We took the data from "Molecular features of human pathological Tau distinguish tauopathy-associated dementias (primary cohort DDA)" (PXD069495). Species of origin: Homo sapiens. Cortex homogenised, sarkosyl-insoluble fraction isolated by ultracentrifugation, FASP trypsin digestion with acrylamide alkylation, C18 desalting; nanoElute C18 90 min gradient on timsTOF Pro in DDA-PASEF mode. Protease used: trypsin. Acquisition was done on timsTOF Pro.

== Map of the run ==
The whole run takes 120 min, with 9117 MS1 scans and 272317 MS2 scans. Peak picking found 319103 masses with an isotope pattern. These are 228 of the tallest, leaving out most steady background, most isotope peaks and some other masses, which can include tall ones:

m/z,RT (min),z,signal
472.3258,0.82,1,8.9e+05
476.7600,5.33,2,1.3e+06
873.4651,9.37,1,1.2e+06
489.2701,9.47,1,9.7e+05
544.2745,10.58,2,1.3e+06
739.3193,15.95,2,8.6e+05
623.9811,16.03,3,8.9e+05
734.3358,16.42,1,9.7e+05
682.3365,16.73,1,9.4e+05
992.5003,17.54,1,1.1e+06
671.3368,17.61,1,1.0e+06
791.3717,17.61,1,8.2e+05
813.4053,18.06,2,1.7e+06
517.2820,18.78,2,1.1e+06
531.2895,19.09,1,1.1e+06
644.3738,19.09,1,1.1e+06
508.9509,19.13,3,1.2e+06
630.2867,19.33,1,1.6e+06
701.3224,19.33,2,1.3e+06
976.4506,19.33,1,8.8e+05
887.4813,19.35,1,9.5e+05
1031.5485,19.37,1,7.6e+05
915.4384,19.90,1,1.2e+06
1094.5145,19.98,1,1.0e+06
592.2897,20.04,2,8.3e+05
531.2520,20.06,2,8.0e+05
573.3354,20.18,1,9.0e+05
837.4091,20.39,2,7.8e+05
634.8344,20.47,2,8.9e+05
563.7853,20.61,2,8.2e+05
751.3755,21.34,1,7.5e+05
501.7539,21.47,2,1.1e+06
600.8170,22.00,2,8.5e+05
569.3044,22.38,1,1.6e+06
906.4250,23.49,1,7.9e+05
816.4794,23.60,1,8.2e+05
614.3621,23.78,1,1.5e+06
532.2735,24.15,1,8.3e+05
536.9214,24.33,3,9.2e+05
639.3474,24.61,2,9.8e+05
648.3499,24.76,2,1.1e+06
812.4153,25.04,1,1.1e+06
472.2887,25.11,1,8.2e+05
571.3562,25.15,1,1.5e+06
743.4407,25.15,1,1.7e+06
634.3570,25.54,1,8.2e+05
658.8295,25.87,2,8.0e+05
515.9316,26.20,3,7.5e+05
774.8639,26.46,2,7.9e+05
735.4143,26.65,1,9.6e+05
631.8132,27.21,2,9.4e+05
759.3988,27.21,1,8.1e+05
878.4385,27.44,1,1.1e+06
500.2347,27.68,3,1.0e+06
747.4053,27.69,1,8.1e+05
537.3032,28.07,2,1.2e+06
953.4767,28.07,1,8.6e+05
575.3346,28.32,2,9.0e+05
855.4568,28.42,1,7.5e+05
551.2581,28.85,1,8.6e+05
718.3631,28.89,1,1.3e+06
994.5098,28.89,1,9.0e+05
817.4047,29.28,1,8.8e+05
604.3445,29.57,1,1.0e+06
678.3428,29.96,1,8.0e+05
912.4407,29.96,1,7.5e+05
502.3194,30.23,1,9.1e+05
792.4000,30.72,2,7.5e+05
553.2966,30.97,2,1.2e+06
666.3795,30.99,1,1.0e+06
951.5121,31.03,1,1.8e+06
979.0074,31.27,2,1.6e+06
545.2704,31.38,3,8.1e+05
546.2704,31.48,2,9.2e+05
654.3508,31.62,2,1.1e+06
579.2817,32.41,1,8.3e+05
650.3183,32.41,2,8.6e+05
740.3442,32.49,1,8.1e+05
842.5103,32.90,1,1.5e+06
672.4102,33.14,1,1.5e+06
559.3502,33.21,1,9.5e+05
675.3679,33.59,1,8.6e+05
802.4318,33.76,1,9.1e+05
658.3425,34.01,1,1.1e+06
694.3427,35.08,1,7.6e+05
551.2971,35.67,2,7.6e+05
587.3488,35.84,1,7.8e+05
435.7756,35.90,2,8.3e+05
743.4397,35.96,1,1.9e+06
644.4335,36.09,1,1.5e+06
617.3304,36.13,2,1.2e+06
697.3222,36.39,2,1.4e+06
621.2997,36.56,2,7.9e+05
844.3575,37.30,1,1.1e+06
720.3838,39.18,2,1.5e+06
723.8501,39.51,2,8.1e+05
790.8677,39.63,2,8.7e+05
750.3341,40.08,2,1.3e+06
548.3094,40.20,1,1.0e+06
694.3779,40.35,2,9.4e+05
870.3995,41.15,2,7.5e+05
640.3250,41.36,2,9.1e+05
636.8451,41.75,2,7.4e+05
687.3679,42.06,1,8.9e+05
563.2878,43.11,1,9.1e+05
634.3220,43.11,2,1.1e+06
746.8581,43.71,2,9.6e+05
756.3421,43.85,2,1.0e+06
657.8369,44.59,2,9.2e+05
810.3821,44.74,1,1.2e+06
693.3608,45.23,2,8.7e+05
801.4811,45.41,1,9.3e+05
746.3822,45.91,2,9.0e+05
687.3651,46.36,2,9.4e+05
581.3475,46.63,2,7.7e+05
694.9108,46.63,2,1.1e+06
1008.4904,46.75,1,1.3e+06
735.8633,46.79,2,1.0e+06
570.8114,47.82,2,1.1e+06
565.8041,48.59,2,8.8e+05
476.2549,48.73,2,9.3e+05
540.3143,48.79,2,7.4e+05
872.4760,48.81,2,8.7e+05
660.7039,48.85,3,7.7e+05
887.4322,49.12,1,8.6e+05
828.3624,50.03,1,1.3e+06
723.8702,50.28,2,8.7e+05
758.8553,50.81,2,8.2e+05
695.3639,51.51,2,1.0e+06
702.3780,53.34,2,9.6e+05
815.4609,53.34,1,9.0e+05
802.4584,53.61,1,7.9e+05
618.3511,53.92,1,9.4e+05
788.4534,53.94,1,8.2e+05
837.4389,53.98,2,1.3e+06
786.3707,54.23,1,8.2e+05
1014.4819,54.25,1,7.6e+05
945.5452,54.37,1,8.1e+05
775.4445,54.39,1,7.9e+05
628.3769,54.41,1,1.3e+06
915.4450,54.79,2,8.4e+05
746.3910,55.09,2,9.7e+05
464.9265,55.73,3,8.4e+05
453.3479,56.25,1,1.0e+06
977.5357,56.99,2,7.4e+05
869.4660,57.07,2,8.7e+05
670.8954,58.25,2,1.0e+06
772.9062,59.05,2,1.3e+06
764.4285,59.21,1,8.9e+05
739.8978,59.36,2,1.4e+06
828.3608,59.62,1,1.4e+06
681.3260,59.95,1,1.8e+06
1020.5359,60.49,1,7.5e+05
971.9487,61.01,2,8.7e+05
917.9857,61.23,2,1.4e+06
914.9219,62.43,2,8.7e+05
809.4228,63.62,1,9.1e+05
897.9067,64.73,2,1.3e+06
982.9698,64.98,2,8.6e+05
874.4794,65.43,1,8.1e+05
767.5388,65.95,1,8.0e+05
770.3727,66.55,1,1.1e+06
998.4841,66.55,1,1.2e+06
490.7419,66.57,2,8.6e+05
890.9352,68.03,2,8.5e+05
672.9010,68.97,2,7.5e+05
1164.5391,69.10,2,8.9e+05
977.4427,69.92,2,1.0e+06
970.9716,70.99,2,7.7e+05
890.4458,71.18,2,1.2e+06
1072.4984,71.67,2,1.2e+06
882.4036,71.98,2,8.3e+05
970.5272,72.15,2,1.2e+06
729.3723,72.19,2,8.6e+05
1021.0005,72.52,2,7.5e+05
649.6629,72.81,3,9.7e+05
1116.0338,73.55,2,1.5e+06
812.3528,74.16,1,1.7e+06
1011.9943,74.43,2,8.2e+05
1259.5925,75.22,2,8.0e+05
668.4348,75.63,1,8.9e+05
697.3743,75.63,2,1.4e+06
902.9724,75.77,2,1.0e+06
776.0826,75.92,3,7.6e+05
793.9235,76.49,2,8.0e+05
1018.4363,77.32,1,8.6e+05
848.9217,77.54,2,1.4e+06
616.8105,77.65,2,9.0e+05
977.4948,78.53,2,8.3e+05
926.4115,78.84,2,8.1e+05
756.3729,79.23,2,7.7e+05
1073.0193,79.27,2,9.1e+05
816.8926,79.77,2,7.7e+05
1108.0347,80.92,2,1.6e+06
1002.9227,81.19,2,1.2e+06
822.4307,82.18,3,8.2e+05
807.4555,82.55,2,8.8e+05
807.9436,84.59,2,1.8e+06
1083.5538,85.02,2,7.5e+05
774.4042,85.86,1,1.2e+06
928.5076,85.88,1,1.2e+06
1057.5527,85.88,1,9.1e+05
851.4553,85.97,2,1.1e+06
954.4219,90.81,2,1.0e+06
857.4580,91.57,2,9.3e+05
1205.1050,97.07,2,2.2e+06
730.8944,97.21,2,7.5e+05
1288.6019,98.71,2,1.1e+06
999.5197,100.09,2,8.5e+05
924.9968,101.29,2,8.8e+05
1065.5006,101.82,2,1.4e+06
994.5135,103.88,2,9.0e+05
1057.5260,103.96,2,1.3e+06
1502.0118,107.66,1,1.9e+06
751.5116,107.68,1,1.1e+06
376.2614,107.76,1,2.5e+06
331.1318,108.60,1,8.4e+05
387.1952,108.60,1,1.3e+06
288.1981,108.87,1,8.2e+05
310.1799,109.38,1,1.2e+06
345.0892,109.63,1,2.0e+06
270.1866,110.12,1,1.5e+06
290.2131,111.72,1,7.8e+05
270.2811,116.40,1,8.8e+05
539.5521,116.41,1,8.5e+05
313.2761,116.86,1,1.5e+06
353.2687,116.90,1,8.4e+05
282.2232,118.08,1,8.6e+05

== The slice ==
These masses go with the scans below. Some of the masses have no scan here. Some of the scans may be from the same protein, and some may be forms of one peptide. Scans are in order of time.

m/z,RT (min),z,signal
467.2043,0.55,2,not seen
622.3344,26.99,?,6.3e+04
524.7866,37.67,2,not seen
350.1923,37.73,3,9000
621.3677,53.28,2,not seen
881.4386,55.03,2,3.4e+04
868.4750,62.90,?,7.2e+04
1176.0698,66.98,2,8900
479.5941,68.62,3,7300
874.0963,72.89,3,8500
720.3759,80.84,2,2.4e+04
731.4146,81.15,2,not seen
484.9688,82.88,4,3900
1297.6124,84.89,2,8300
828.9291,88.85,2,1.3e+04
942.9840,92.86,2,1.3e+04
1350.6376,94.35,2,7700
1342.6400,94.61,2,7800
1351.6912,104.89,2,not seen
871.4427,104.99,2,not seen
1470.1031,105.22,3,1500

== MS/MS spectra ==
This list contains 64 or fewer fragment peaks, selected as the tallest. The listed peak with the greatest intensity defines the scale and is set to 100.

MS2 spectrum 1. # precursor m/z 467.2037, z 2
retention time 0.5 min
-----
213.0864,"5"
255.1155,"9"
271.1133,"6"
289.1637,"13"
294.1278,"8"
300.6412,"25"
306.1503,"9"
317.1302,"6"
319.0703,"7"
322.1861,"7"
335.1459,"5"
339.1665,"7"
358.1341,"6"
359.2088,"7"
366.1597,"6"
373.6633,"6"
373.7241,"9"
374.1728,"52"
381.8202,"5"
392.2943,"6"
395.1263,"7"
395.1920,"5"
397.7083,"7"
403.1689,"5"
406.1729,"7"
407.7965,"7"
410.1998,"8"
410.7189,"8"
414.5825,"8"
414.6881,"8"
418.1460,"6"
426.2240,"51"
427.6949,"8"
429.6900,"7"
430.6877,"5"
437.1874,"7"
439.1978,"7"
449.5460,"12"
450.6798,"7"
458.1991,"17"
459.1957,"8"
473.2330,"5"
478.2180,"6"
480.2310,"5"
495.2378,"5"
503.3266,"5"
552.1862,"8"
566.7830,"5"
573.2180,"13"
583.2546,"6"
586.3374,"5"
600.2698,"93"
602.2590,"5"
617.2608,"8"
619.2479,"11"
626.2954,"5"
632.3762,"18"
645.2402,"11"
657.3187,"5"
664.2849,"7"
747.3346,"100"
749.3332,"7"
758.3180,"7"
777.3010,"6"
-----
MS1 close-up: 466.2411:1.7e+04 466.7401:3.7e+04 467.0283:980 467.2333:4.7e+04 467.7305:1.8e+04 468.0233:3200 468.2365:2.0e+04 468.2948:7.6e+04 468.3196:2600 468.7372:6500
Candidates:
#1 GEFC(+71.04)HNR | 90%
Matched peaks: 289.1637 = y2, 300.6412 = y4 2+, 306.1503 = a3, 374.1728 = y5 2+, 426.2240 = y3, 429.6900 = y6-H2O 2+, 458.1991 = prec-H2O 2+, 600.2698 = y4, 645.2402 = b5, 747.3346 = y5

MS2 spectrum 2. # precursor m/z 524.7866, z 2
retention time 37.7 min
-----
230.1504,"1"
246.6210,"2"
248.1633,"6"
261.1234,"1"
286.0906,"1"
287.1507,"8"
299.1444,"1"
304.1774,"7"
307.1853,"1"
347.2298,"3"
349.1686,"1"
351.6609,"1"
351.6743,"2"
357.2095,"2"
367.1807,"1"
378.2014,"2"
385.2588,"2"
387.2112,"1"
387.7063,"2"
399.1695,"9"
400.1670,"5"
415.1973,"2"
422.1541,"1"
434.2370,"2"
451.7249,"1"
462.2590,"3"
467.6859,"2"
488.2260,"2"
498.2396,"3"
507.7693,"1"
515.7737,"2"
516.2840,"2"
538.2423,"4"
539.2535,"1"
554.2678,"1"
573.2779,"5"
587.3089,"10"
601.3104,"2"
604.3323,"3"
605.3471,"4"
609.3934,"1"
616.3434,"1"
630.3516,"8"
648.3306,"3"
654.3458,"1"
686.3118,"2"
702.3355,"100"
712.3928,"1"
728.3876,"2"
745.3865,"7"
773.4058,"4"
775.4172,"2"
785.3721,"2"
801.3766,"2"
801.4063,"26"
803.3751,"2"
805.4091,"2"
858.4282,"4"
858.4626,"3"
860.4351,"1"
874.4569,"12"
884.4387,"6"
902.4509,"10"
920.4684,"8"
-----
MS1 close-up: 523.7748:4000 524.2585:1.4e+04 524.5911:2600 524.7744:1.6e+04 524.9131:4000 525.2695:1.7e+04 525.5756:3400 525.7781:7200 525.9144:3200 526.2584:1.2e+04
Candidates:
#1 FRPWDVTK | 99%
Matched peaks: 230.1504 = y2-H2O, 248.1633 = y2, 287.1507 = b2-NH3, 304.1774 = b2, 347.2298 = y3, 351.6743 = b5 2+, 399.1695 = internal PWD, 451.7249 = b7 2+, 462.2590 = y4, 515.7737 = prec-H2O 2+, 587.3089 = b4, 648.3306 = y5, 702.3355 = b5, 745.3865 = y6, 773.4058 = a6, 801.4063 = b6, 874.4569 = a7, 884.4387 = b7-H2O, 902.4509 = b7

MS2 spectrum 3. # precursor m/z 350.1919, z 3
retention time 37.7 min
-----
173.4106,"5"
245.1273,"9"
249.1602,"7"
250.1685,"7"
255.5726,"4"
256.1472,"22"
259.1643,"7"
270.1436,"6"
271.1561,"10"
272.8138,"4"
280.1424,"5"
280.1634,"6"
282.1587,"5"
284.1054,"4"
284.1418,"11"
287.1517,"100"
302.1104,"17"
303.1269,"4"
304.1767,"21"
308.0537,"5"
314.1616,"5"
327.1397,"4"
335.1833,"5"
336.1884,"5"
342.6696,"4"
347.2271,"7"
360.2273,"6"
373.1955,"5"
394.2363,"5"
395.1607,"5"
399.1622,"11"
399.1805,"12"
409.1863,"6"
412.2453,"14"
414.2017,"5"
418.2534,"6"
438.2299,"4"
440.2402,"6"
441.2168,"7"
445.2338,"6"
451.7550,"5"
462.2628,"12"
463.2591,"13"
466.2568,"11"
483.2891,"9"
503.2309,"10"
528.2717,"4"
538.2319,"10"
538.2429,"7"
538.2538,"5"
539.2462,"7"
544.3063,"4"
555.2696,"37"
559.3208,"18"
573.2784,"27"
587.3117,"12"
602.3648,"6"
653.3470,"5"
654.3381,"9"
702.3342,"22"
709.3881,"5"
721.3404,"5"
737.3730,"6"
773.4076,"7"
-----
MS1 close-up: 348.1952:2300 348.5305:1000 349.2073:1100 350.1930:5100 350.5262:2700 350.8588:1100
Same neutral mass and time as scan 2, whose b2, b4, b5, y3 and y4 recur. So this is probably the same peptide, though this scan can't settle it alone.
Candidates: no peptide assigned

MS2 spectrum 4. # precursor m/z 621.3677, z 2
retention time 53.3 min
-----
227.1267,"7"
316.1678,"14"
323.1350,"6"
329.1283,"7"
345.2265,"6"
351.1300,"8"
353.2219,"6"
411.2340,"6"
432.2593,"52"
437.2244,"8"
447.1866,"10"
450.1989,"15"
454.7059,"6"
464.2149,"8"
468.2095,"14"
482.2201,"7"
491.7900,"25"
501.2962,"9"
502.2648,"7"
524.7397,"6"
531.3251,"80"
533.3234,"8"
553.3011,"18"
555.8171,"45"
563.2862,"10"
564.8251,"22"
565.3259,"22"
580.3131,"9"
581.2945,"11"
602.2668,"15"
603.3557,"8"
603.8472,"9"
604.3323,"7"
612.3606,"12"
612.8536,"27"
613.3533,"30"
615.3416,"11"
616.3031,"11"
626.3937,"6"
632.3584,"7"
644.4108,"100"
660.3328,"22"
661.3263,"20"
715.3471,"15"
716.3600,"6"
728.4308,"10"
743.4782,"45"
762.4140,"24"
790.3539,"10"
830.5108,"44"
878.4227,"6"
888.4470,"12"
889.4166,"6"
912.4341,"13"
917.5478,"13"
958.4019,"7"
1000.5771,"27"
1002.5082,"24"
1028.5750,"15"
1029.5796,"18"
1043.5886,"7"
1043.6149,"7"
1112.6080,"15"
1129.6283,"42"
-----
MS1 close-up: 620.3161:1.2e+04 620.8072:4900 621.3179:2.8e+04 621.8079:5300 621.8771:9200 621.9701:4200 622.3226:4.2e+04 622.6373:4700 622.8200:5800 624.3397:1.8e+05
Candidates:
#1 LQT(-18.01)SSVLVSGLR | 90%
Matched peaks: 345.2265 = y3, 432.2593 = y4, 482.2201 = b5-NH3, 491.7900 = y10-H2O 2+, 531.3251 = y5, 555.8171 = y11-H2O 2+, 564.8251 = y11 2+, 565.3259 = y11 2+ 13C, 580.3131 = b6-H2O, 581.2945 = b6-NH3, 612.3606 = prec-H2O 2+, 612.8536 = prec-NH3 2+, 613.3533 = prec-NH3 2+ 13C, 626.3937 = y6-H2O, 644.4108 = y6, 743.4782 = y7, 830.5108 = y8, 917.5478 = y9, 1000.5771 = y10

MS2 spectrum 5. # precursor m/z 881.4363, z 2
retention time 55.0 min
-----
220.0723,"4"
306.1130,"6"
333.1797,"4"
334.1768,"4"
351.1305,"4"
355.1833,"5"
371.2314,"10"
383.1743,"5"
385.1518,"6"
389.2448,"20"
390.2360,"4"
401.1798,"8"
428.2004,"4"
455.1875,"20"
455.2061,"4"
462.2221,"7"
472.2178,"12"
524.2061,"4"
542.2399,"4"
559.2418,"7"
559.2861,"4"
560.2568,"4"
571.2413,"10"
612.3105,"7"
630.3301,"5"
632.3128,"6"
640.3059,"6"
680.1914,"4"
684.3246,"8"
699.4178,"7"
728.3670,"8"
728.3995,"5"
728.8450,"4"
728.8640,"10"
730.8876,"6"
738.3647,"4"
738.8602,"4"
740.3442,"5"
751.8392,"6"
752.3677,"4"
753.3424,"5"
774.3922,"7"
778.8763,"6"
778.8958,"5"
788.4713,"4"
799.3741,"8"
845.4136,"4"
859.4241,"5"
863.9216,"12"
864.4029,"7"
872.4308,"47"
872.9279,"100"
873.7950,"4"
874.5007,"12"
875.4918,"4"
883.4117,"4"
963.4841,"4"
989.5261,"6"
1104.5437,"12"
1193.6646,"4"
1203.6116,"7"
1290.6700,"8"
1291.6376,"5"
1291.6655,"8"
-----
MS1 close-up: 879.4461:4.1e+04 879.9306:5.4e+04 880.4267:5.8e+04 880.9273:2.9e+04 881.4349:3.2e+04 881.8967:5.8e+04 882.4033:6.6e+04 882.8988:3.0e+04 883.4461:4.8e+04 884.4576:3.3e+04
Candidates:
#1 QSANASVDDSRLEELK | 99%
Matched peaks: 371.2314 = y3-H2O, 383.1743 = b4-H2O, 389.2448 = y3, 401.1798 = b4, 455.1875 = b5-NH3, 472.2178 = b5, 559.2418 = b6, 640.3059 = b7-H2O, 738.3647 = y13 2+, 738.8602 = y13 2+ 13C, 751.8392 = b14 2+, 799.3741 = b15-H2O 2+, 872.4308 = prec-H2O 2+, 872.9279 = prec-NH3 2+, 874.5007 = y7, 989.5261 = y8, 1104.5437 = y9, 1203.6116 = y10, 1290.6700 = y11, 1291.6655 = y11 13C

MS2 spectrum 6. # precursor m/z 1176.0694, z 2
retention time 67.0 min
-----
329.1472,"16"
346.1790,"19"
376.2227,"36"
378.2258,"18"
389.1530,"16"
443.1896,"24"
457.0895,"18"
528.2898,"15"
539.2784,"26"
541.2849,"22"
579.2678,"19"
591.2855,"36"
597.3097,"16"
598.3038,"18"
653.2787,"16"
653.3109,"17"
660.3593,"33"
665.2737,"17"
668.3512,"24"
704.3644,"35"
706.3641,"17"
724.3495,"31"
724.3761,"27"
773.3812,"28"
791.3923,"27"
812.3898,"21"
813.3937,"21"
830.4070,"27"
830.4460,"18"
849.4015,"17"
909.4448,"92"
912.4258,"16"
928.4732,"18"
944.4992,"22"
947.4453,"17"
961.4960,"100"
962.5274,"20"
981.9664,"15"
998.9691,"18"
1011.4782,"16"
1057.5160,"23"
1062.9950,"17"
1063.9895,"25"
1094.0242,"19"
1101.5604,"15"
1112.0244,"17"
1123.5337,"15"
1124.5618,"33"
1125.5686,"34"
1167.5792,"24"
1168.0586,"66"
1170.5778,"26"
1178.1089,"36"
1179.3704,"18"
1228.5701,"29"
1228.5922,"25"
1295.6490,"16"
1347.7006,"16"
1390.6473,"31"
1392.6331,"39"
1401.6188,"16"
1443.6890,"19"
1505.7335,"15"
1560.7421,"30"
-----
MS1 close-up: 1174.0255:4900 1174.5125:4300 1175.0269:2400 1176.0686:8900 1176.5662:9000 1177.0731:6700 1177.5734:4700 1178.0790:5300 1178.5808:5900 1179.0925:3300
Candidates:
#1 IIMTSSASGIYGNFGQANYSAAK | 90%
Matched peaks: 346.1790 = internal IMT, 376.2227 = y4, 528.2898 = b5-H2O, 539.2784 = y5, 704.3644 = b7, 706.3641 = y7-H2O, 724.3495 = y7, 773.3812 = b8-H2O, 791.3923 = b8, 830.4070 = b9-H2O, 909.4448 = y9, 961.4960 = b10, 1062.9950 = y21 2+, 1124.5618 = b11, 1125.5686 = b11 13C, 1167.5792 = prec-NH3 2+, 1295.6490 = b13, 1390.6473 = y13, 1560.7421 = y15

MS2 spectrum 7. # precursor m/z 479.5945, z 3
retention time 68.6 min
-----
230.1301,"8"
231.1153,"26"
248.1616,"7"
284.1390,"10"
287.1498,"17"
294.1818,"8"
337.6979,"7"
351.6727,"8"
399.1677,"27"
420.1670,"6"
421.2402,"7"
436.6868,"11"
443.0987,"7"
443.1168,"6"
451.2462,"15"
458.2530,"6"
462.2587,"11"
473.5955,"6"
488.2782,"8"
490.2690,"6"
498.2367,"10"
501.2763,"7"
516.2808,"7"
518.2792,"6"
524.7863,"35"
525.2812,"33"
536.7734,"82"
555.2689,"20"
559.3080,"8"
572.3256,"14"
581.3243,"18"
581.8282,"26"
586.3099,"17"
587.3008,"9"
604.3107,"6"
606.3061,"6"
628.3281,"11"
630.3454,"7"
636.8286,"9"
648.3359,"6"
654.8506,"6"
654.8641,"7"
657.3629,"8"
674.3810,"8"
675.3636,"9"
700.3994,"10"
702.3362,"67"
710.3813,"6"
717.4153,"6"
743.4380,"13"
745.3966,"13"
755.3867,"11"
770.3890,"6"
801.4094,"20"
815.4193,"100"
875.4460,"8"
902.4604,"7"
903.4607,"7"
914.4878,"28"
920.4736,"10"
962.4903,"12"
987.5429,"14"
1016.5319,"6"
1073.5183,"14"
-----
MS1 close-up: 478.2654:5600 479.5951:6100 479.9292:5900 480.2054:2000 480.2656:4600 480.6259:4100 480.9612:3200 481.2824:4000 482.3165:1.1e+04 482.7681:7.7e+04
Compared with scan 2, this peptide measures about 388.20 Da heavier. Shared peaks include that scan's y2, y4, y5 and y6.
Candidates:
#1 QFLFRPWDVTK | 99%
Matched peaks: 248.1616 = y2, 337.6979 = b5-H2O 2+, 399.1677 = internal PWD, 451.2462 = y7 2+, 462.2587 = y4, 473.5955 = prec-H2O 3+, 498.2367 = internal PWDV, 516.2808 = y8-NH3 2+, 518.2792 = b4-H2O, 524.7863 = y8 2+, 536.7734 = b8-H2O 2+, 555.2689 = internal RPWD, 572.3256 = y9-H2O 2+, 581.3243 = y9 2+, 586.3099 = b9-H2O 2+, 636.8286 = b10-H2O 2+, 648.3359 = y5, 654.8641 = y10 2+, 674.3810 = b5-H2O, 675.3636 = b5-NH3, 745.3966 = y6, 1073.5183 = b8-NH3

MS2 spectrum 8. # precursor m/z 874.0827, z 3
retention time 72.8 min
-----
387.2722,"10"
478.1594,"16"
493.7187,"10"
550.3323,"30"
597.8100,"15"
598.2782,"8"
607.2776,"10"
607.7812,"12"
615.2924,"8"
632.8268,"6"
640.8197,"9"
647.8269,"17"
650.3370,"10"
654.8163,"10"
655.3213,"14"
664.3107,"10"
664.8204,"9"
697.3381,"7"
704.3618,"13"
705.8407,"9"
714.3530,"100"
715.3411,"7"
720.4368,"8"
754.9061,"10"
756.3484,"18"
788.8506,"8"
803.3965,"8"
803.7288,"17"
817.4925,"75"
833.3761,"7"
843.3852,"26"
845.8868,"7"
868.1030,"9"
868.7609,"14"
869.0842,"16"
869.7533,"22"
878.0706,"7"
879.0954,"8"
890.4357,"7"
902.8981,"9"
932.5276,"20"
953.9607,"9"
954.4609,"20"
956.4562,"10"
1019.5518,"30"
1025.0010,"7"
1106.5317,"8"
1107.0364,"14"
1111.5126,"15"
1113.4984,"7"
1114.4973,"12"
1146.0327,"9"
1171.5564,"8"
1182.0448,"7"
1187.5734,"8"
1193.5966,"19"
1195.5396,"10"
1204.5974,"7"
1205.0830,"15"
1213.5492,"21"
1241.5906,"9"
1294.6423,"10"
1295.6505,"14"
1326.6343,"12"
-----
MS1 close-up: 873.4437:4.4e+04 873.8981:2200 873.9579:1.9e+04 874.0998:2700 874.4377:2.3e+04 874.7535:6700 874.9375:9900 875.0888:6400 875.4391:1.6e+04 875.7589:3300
Candidates:
#1 YNSHLVPEDGTLTC(+71.04)SDPGIYVLR | 90%
Matched peaks: 387.2722 = y3, 478.1594 = internal TC(+71.04)SD, 550.3323 = y4, 598.2782 = b11-H2O 2+, 607.2776 = b11 2+, 607.7812 = b11 2+ 13C, 615.2924 = b5, 647.8269 = y11 2+, 654.8163 = b12-H2O 2+, 655.3213 = b12-H2O 2+ 13C, 697.3381 = b6-NH3, 704.3618 = y12 2+, 705.8407 = b13-NH3 2+, 714.3530 = b6, 720.4368 = y6, 817.4925 = y7, 868.1030 = prec-H2O 3+, 932.5276 = y8, 953.9607 = y17 2+, 1019.5518 = y9, 1193.5966 = y10, 1195.5396 = b11-H2O, 1213.5492 = b11, 1294.6423 = y11, 1295.6505 = y11 13C, 1326.6343 = b12

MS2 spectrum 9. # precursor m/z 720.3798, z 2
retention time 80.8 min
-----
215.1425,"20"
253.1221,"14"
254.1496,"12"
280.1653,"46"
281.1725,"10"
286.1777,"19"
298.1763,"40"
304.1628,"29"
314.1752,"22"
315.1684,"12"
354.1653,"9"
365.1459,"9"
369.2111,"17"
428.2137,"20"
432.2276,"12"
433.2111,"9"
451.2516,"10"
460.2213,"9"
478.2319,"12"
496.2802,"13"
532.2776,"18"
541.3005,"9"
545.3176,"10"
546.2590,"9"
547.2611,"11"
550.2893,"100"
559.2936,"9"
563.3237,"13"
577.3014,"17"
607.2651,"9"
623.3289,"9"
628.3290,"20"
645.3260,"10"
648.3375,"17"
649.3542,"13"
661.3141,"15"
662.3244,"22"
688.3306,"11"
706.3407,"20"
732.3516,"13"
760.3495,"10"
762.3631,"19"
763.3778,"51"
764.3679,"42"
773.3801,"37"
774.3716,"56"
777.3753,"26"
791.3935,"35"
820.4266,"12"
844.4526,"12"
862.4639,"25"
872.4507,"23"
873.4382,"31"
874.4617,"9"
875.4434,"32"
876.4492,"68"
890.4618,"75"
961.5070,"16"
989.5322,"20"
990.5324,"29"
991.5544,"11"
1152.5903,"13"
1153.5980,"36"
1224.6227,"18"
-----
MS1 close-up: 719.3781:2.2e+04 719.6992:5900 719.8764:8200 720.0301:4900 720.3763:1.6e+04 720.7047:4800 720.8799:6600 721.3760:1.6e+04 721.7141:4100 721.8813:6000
Candidates:
#1 LAELNSYVPVTAY | 99%
Matched peaks: 253.1221 = y2, 280.1653 = internal PVT-H2O, 286.1777 = a3, 298.1763 = internal PVT, 314.1752 = b3, 315.1684 = internal LNS, 354.1653 = y3, 365.1459 = internal NSY, 369.2111 = internal PVTA, 428.2137 = internal AELN, 478.2319 = internal LNSY, 532.2776 = y5-H2O, 541.3005 = b5, 550.2893 = y5, 628.3290 = b6, 649.3542 = y6, 773.3801 = b7-H2O, 774.3716 = b7-NH3, 791.3935 = b7, 862.4639 = a8, 872.4507 = b8-H2O, 873.4382 = b8-NH3, 890.4618 = b8

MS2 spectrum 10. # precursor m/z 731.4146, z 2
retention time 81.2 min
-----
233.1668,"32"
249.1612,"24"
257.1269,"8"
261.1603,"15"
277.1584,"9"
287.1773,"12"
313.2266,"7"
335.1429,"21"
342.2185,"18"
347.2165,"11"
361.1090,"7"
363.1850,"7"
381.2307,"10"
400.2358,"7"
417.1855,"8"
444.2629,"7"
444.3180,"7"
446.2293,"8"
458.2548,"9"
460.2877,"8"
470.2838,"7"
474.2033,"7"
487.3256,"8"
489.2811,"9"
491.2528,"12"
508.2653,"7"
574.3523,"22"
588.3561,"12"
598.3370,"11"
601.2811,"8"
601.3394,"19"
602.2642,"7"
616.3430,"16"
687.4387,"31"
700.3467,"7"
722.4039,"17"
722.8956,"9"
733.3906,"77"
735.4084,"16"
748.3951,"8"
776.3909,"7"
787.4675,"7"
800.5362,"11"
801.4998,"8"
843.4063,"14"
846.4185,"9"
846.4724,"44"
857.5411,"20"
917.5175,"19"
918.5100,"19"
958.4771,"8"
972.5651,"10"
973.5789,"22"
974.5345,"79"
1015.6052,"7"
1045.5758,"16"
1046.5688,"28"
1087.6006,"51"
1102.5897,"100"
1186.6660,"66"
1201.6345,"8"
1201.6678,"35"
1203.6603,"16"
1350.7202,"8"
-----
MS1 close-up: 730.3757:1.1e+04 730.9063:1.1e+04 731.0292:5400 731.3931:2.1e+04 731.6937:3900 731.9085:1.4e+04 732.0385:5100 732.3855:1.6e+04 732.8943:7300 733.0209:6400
Candidates:
#1 FLVGAGAIGC(+71.04)ELLK | 99%
Matched peaks: 233.1668 = a2, 257.1269 = internal GAGA, 261.1603 = b2, 342.2185 = b3-H2O, 470.2838 = b5-H2O, 474.2033 = internal IGC(+71.04)E, 598.3370 = b7-H2O, 601.3394 = y12 2+, 616.3430 = b7, 722.4039 = prec-H2O 2+, 722.8956 = prec-NH3 2+, 733.3906 = y6, 846.4724 = y7, 917.5175 = y8, 974.5345 = y9, 1045.5758 = y10, 1102.5897 = y11, 1201.6678 = y12

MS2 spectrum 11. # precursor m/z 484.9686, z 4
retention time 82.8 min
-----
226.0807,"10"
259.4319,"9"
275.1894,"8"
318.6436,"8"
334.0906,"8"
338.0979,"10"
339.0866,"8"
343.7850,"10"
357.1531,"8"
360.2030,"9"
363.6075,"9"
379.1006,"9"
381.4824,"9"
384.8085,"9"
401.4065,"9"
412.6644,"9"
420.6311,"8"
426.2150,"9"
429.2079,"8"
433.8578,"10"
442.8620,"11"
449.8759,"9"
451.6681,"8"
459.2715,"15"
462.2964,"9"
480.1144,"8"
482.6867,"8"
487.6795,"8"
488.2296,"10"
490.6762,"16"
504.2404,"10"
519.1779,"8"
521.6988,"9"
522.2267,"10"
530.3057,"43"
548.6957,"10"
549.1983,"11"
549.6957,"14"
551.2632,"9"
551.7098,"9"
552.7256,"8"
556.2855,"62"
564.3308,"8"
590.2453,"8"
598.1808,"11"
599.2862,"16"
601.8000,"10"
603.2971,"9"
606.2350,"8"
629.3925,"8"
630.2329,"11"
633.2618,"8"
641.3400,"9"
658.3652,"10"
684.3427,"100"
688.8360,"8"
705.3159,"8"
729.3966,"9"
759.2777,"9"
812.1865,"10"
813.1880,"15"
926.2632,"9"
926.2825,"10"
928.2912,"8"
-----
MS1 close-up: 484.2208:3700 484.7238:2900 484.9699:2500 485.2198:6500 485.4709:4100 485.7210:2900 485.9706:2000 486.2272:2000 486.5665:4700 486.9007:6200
Candidates:
#1 NEEDAAELVALAQAVNAR + an iron(III) ion in place of three protons (+52.911 Da) (site open) | 40%
#2 something else | 60%
Matched peaks: 360.2030 = y3, 459.2715 = y4, 530.3057 = y5, 641.3400 = y6-NH3, 658.3652 = y6, 729.3966 = y7, 812.1865 = b7

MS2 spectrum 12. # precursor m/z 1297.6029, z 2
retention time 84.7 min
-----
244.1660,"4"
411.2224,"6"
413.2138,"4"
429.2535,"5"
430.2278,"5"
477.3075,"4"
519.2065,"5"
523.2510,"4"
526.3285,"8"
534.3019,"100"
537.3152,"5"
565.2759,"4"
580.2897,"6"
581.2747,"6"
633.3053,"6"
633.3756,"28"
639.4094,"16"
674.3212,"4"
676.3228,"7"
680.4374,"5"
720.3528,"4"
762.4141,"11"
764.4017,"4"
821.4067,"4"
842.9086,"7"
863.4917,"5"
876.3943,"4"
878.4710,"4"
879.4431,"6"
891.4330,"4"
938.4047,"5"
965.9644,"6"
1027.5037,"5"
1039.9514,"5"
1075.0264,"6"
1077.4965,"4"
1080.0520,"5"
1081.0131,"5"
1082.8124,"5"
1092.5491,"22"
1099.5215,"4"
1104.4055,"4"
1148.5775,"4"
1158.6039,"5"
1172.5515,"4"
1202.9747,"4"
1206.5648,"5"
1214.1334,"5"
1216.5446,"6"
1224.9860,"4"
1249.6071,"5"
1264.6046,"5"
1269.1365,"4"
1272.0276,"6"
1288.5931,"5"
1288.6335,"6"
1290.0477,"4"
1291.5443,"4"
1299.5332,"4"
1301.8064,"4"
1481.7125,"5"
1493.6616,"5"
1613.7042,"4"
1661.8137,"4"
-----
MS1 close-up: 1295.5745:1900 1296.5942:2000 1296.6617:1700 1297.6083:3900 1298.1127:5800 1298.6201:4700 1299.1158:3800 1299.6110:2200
Candidates:
#1 ALVLELC(+71.04)C(+71.04)NDESGEDVEVPYVR | 90%
Matched peaks: 526.3285 = b5, 534.3019 = y4, 633.3756 = y5, 639.4094 = b6, 762.4141 = y6, 1249.6071 = y11, 1288.5931 = prec-H2O 2+, 1493.6616 = y13

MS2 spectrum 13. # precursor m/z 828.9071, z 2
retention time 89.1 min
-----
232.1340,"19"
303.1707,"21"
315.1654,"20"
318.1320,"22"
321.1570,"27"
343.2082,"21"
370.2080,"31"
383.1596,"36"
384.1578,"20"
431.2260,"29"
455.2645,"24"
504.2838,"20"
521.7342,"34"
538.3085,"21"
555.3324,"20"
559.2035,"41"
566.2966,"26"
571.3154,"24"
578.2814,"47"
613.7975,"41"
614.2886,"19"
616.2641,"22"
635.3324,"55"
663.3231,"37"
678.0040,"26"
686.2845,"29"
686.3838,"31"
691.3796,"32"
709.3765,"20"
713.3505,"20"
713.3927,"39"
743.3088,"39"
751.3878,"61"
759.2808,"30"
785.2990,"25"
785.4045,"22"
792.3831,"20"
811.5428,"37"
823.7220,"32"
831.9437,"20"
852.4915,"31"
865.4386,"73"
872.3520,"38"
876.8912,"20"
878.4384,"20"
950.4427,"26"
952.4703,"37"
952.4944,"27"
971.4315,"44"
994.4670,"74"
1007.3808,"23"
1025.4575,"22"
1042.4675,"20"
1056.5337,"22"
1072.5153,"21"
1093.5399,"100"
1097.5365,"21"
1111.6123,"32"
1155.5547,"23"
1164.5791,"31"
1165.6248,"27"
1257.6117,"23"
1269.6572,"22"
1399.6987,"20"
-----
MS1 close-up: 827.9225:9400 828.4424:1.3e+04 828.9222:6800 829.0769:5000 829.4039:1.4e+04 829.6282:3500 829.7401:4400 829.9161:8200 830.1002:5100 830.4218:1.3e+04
Candidates:
#1 NEEDAAELVALAQAVN | 99%
Matched peaks: 303.1707 = y3, 431.2260 = y4, 559.2035 = b5, 686.3838 = y7, 759.2808 = b7, 971.4315 = b9, 1042.4675 = b10, 1155.5547 = b11

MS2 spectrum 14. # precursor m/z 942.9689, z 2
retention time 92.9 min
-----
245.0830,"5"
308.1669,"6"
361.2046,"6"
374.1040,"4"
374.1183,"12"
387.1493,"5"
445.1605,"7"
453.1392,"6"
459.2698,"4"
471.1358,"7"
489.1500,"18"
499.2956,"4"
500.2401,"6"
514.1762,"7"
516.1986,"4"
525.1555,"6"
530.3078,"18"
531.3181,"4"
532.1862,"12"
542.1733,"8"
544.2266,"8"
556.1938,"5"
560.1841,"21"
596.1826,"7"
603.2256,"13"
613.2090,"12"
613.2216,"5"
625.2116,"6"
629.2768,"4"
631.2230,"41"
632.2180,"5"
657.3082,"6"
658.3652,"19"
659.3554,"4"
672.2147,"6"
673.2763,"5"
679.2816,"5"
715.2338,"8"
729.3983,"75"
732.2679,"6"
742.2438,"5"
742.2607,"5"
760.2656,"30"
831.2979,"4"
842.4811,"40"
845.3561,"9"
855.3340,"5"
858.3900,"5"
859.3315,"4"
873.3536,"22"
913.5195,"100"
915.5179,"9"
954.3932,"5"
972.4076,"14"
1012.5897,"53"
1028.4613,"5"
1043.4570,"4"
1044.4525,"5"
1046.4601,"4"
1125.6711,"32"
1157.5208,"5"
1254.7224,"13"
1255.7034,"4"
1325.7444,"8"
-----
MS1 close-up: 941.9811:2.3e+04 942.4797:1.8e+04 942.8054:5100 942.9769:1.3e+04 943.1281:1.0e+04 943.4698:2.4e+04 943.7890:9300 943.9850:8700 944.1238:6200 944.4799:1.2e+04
Candidates:
#1 N(+0.98)EEDAAELVALAQAVNAR | 99%
Matched peaks: 374.1183 = b3, 387.1493 = internal EDAA, 445.1605 = internal EEDA, 459.2698 = y4, 471.1358 = b4-H2O, 489.1500 = b4, 530.3078 = y5, 532.1862 = a5, 542.1733 = b5-H2O, 560.1841 = b5, 603.2256 = a6, 613.2090 = b6-H2O, 631.2230 = b6, 658.3652 = y6, 729.3983 = y7, 732.2679 = a7, 742.2607 = b7-H2O, 760.2656 = b7, 842.4811 = y8, 845.3561 = a8, 855.3340 = b8-H2O, 873.3536 = b8, 913.5195 = y9, 954.3932 = b9-H2O, 972.4076 = b9, 1012.5897 = y10, 1043.4570 = b10, 1044.4525 = b10 13C, 1125.6711 = y11, 1254.7224 = y12, 1325.7444 = y13

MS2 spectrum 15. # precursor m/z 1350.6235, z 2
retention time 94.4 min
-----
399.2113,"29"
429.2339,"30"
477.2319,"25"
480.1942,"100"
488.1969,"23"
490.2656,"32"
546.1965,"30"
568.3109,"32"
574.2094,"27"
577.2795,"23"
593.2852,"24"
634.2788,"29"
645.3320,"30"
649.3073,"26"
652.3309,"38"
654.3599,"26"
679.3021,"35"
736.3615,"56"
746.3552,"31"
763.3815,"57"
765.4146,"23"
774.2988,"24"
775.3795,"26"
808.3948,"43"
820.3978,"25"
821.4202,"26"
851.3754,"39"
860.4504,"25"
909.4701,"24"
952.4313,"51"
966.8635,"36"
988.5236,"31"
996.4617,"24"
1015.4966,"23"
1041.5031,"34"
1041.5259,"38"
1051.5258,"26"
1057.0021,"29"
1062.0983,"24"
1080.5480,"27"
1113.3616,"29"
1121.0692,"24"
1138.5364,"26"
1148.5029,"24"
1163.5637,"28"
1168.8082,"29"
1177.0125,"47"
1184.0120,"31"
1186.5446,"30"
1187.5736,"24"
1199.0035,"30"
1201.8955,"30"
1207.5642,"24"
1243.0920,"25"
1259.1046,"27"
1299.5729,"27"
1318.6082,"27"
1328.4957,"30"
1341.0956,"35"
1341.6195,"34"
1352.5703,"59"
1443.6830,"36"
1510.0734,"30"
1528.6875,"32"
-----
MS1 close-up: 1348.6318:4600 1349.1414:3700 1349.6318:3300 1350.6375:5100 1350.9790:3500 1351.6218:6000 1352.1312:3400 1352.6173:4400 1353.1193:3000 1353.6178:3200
Candidates:
#1 NFAM(+15.99)IGLGC(+71.04)GEGGEIIVTDMDTIEK | 90%
Matched peaks: 429.2339 = internal IVTD, 480.1942 = b4, 593.2852 = b5, 736.3615 = y6, 746.3552 = b7-NH3, 763.3815 = b7, 820.3978 = b8, 851.3754 = y7, 952.4313 = y8, 1341.6195 = prec-H2O 2+

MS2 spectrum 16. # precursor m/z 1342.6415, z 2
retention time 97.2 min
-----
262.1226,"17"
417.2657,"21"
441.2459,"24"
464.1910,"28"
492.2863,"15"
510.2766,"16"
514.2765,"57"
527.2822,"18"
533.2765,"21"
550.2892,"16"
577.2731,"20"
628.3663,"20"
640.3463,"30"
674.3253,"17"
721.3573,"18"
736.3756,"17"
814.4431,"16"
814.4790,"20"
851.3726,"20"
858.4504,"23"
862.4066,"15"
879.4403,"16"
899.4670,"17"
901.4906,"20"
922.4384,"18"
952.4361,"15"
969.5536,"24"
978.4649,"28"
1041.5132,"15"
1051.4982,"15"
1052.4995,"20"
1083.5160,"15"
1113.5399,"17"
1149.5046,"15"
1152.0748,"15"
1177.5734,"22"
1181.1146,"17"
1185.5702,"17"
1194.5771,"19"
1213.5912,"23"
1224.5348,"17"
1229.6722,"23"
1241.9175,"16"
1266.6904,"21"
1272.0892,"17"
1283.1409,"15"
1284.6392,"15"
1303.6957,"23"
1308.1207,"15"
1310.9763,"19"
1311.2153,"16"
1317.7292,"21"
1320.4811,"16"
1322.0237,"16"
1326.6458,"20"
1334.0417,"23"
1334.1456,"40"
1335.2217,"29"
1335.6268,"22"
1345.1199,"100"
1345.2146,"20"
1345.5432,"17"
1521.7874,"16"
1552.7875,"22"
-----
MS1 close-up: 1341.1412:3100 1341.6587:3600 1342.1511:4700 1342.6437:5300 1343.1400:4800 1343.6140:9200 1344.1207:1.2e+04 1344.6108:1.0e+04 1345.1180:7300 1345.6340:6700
Candidates:
#1 NFAMIGLGC(+71.04)GEGGEIIVTDMDTIEK | 90%
Matched peaks: 262.1226 = b2, 464.1910 = b4, 577.2731 = b5, 851.3726 = y7, 952.4361 = y8, 978.4649 = b9, 1051.4982 = y9, 1334.1456 = prec-NH3 2+

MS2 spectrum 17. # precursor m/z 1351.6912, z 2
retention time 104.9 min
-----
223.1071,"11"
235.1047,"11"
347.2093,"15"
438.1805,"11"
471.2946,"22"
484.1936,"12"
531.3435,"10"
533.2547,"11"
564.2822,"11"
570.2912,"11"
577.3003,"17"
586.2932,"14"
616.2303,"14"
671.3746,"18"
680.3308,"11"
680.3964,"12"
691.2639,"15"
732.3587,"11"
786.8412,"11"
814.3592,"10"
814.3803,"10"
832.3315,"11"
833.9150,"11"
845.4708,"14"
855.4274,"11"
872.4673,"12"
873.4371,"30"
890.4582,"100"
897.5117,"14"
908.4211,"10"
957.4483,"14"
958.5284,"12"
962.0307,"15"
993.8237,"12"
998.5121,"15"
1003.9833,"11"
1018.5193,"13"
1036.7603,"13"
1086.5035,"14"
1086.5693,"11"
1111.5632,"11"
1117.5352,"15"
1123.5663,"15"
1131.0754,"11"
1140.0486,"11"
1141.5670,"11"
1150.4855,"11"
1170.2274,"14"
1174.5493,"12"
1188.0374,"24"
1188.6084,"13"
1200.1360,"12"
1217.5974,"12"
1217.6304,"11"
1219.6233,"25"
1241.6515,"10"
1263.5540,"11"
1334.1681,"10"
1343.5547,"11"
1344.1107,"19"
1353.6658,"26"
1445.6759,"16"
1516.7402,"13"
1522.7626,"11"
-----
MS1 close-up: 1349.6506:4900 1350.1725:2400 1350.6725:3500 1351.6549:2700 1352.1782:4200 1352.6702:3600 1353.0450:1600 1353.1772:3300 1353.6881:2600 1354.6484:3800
Candidates:
#1 LAELNSYVPVTAYTGPLVEDFLSGF | 90%
Matched peaks: 223.1071 = y2, 570.2912 = y5, 814.3592 = y7, 873.4371 = b8-NH3, 890.4582 = b8, 1086.5693 = b10, 1123.5663 = y10, 1522.7626 = b14

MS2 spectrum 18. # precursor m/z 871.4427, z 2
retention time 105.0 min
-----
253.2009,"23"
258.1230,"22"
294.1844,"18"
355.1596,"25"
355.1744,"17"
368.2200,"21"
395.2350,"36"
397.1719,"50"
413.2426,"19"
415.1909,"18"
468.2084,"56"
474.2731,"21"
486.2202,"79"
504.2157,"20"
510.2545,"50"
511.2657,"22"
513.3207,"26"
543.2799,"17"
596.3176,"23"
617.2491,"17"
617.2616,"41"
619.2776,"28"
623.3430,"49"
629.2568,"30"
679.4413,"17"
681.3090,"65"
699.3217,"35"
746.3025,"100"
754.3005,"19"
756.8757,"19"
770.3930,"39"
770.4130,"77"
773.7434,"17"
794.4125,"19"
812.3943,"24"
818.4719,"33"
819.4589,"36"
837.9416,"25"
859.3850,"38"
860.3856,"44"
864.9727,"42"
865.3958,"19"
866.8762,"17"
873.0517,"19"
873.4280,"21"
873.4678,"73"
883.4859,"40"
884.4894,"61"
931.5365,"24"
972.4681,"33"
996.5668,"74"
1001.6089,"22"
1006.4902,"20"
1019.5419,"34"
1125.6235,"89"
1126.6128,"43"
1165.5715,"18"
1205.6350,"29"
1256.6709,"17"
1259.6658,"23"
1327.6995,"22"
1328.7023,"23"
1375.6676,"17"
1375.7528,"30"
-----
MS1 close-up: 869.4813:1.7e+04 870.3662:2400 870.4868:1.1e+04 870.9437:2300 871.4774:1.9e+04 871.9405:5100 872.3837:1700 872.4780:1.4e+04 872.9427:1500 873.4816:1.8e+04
Candidates:
#1 (+42.01)-AVDSAMELLFLDTFK | 99%
Matched peaks: 294.1844 = y2, 395.2350 = y3, 397.1719 = b4-H2O, 468.2084 = b5-H2O, 486.2202 = b5, 510.2545 = y4, 617.2616 = b6, 623.3430 = y5, 746.3025 = b7, 756.8757 = y13-NH3 2+, 770.4130 = y6, 859.3850 = b8, 883.4859 = y7, 972.4681 = b9, 996.5668 = y8, 1125.6235 = y9, 1256.6709 = y10, 1327.6995 = y11, 1328.7023 = y11 13C

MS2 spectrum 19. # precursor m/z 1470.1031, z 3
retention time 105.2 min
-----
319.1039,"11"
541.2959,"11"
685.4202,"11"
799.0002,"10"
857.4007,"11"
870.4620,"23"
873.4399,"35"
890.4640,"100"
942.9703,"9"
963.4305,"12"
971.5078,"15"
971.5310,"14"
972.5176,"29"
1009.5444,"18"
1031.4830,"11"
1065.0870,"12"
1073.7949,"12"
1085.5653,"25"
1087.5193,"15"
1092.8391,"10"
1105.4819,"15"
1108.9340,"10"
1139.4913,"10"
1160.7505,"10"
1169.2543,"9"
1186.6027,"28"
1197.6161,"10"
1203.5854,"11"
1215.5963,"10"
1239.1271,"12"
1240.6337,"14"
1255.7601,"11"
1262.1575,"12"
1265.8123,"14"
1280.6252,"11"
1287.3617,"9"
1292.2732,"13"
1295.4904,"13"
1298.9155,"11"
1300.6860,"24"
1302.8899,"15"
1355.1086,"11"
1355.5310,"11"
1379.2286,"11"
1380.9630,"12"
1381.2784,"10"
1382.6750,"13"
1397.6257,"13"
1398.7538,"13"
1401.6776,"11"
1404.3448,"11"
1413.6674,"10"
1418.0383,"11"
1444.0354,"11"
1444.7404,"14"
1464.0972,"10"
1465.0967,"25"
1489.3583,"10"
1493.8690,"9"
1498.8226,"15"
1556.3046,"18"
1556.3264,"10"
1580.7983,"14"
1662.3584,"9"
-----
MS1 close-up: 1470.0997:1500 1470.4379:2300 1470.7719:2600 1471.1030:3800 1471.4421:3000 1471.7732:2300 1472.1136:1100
Candidates:
#1 LAELNSYVPVTAYTGPLVEDFLSGFQVVVLTNTPLEDQLR | 60%
#2 something else | 40%
Matched peaks: 541.2959 = b5, 870.4620 = y7, 873.4399 = b8-NH3, 890.4640 = b8, 971.5078 = y8, 1065.0870 = y19 2+, 1085.5653 = y9, 1186.6027 = y10, 1240.6337 = b12-H2O, 1398.7538 = y12, 1464.0972 = prec-H2O 3+

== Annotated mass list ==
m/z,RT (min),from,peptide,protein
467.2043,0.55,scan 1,GEFC(+71.04)HNR,UBA1
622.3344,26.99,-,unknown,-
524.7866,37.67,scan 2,FRPWDVTK,UBA1
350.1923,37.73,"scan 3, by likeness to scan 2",FRPWDVTK,UBA1
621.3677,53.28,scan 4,LQT(-18.01)SSVLVSGLR,UBA1
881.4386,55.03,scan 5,QSANASVDDSRLEELK,UBA1
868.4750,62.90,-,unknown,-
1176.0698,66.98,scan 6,IIMTSSASGIYGNFGQANYSAAK,HSD17B4
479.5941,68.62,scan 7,QFLFRPWDVTK,UBA1
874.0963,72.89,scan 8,YNSHLVPEDGTLTC(+71.04)SDPGIYVLR,SEC14L2
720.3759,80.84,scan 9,LAELNSYVPVTAY,UBA1
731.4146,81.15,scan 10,FLVGAGAIGC(+71.04)ELLK,UBA1
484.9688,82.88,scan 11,NEEDAAELVALAQAVNAR with an iron(III) ion in place of three protons (+52.911 Da) (unlocalised) (only a guess),"UBA1, if the peptide is right"
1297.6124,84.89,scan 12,ALVLELC(+71.04)C(+71.04)NDESGEDVEVPYVR,UBA1
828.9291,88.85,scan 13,NEEDAAELVALAQAVN,UBA1
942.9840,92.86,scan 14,N(+0.98)EEDAAELVALAQAVNAR,UBA1
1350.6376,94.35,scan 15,NFAM(+15.99)IGLGC(+71.04)GEGGEIIVTDMDTIEK,UBA1
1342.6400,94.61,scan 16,NFAMIGLGC(+71.04)GEGGEIIVTDMDTIEK,UBA1
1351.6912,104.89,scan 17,LAELNSYVPVTAYTGPLVEDFLSGF,UBA1
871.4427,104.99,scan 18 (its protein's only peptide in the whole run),(+42.01)-AVDSAMELLFLDTFK,VIRMA (rests on one peptide)
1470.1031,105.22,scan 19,LAELNSYVPVTAYTGPLVEDFLSGFQVVVLTNTPLEDQLR (uncertain),"UBA1, if the peptide is right"

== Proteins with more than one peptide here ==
- Scans 1, 2, 4, 5, 7, 9, 10, 12, 13, 14, 15, 16 and 17: 12 peptides of Ubiquitin-like modifier-activating enzyme 1 (UBA1, P22314). These scans cover residues 70-81, 135-159, 176-182, 351-368, 472-510, 516-526, 815-830 and 1033-1054 of its 1058 residues. Scans 11 and 19 may belong here too.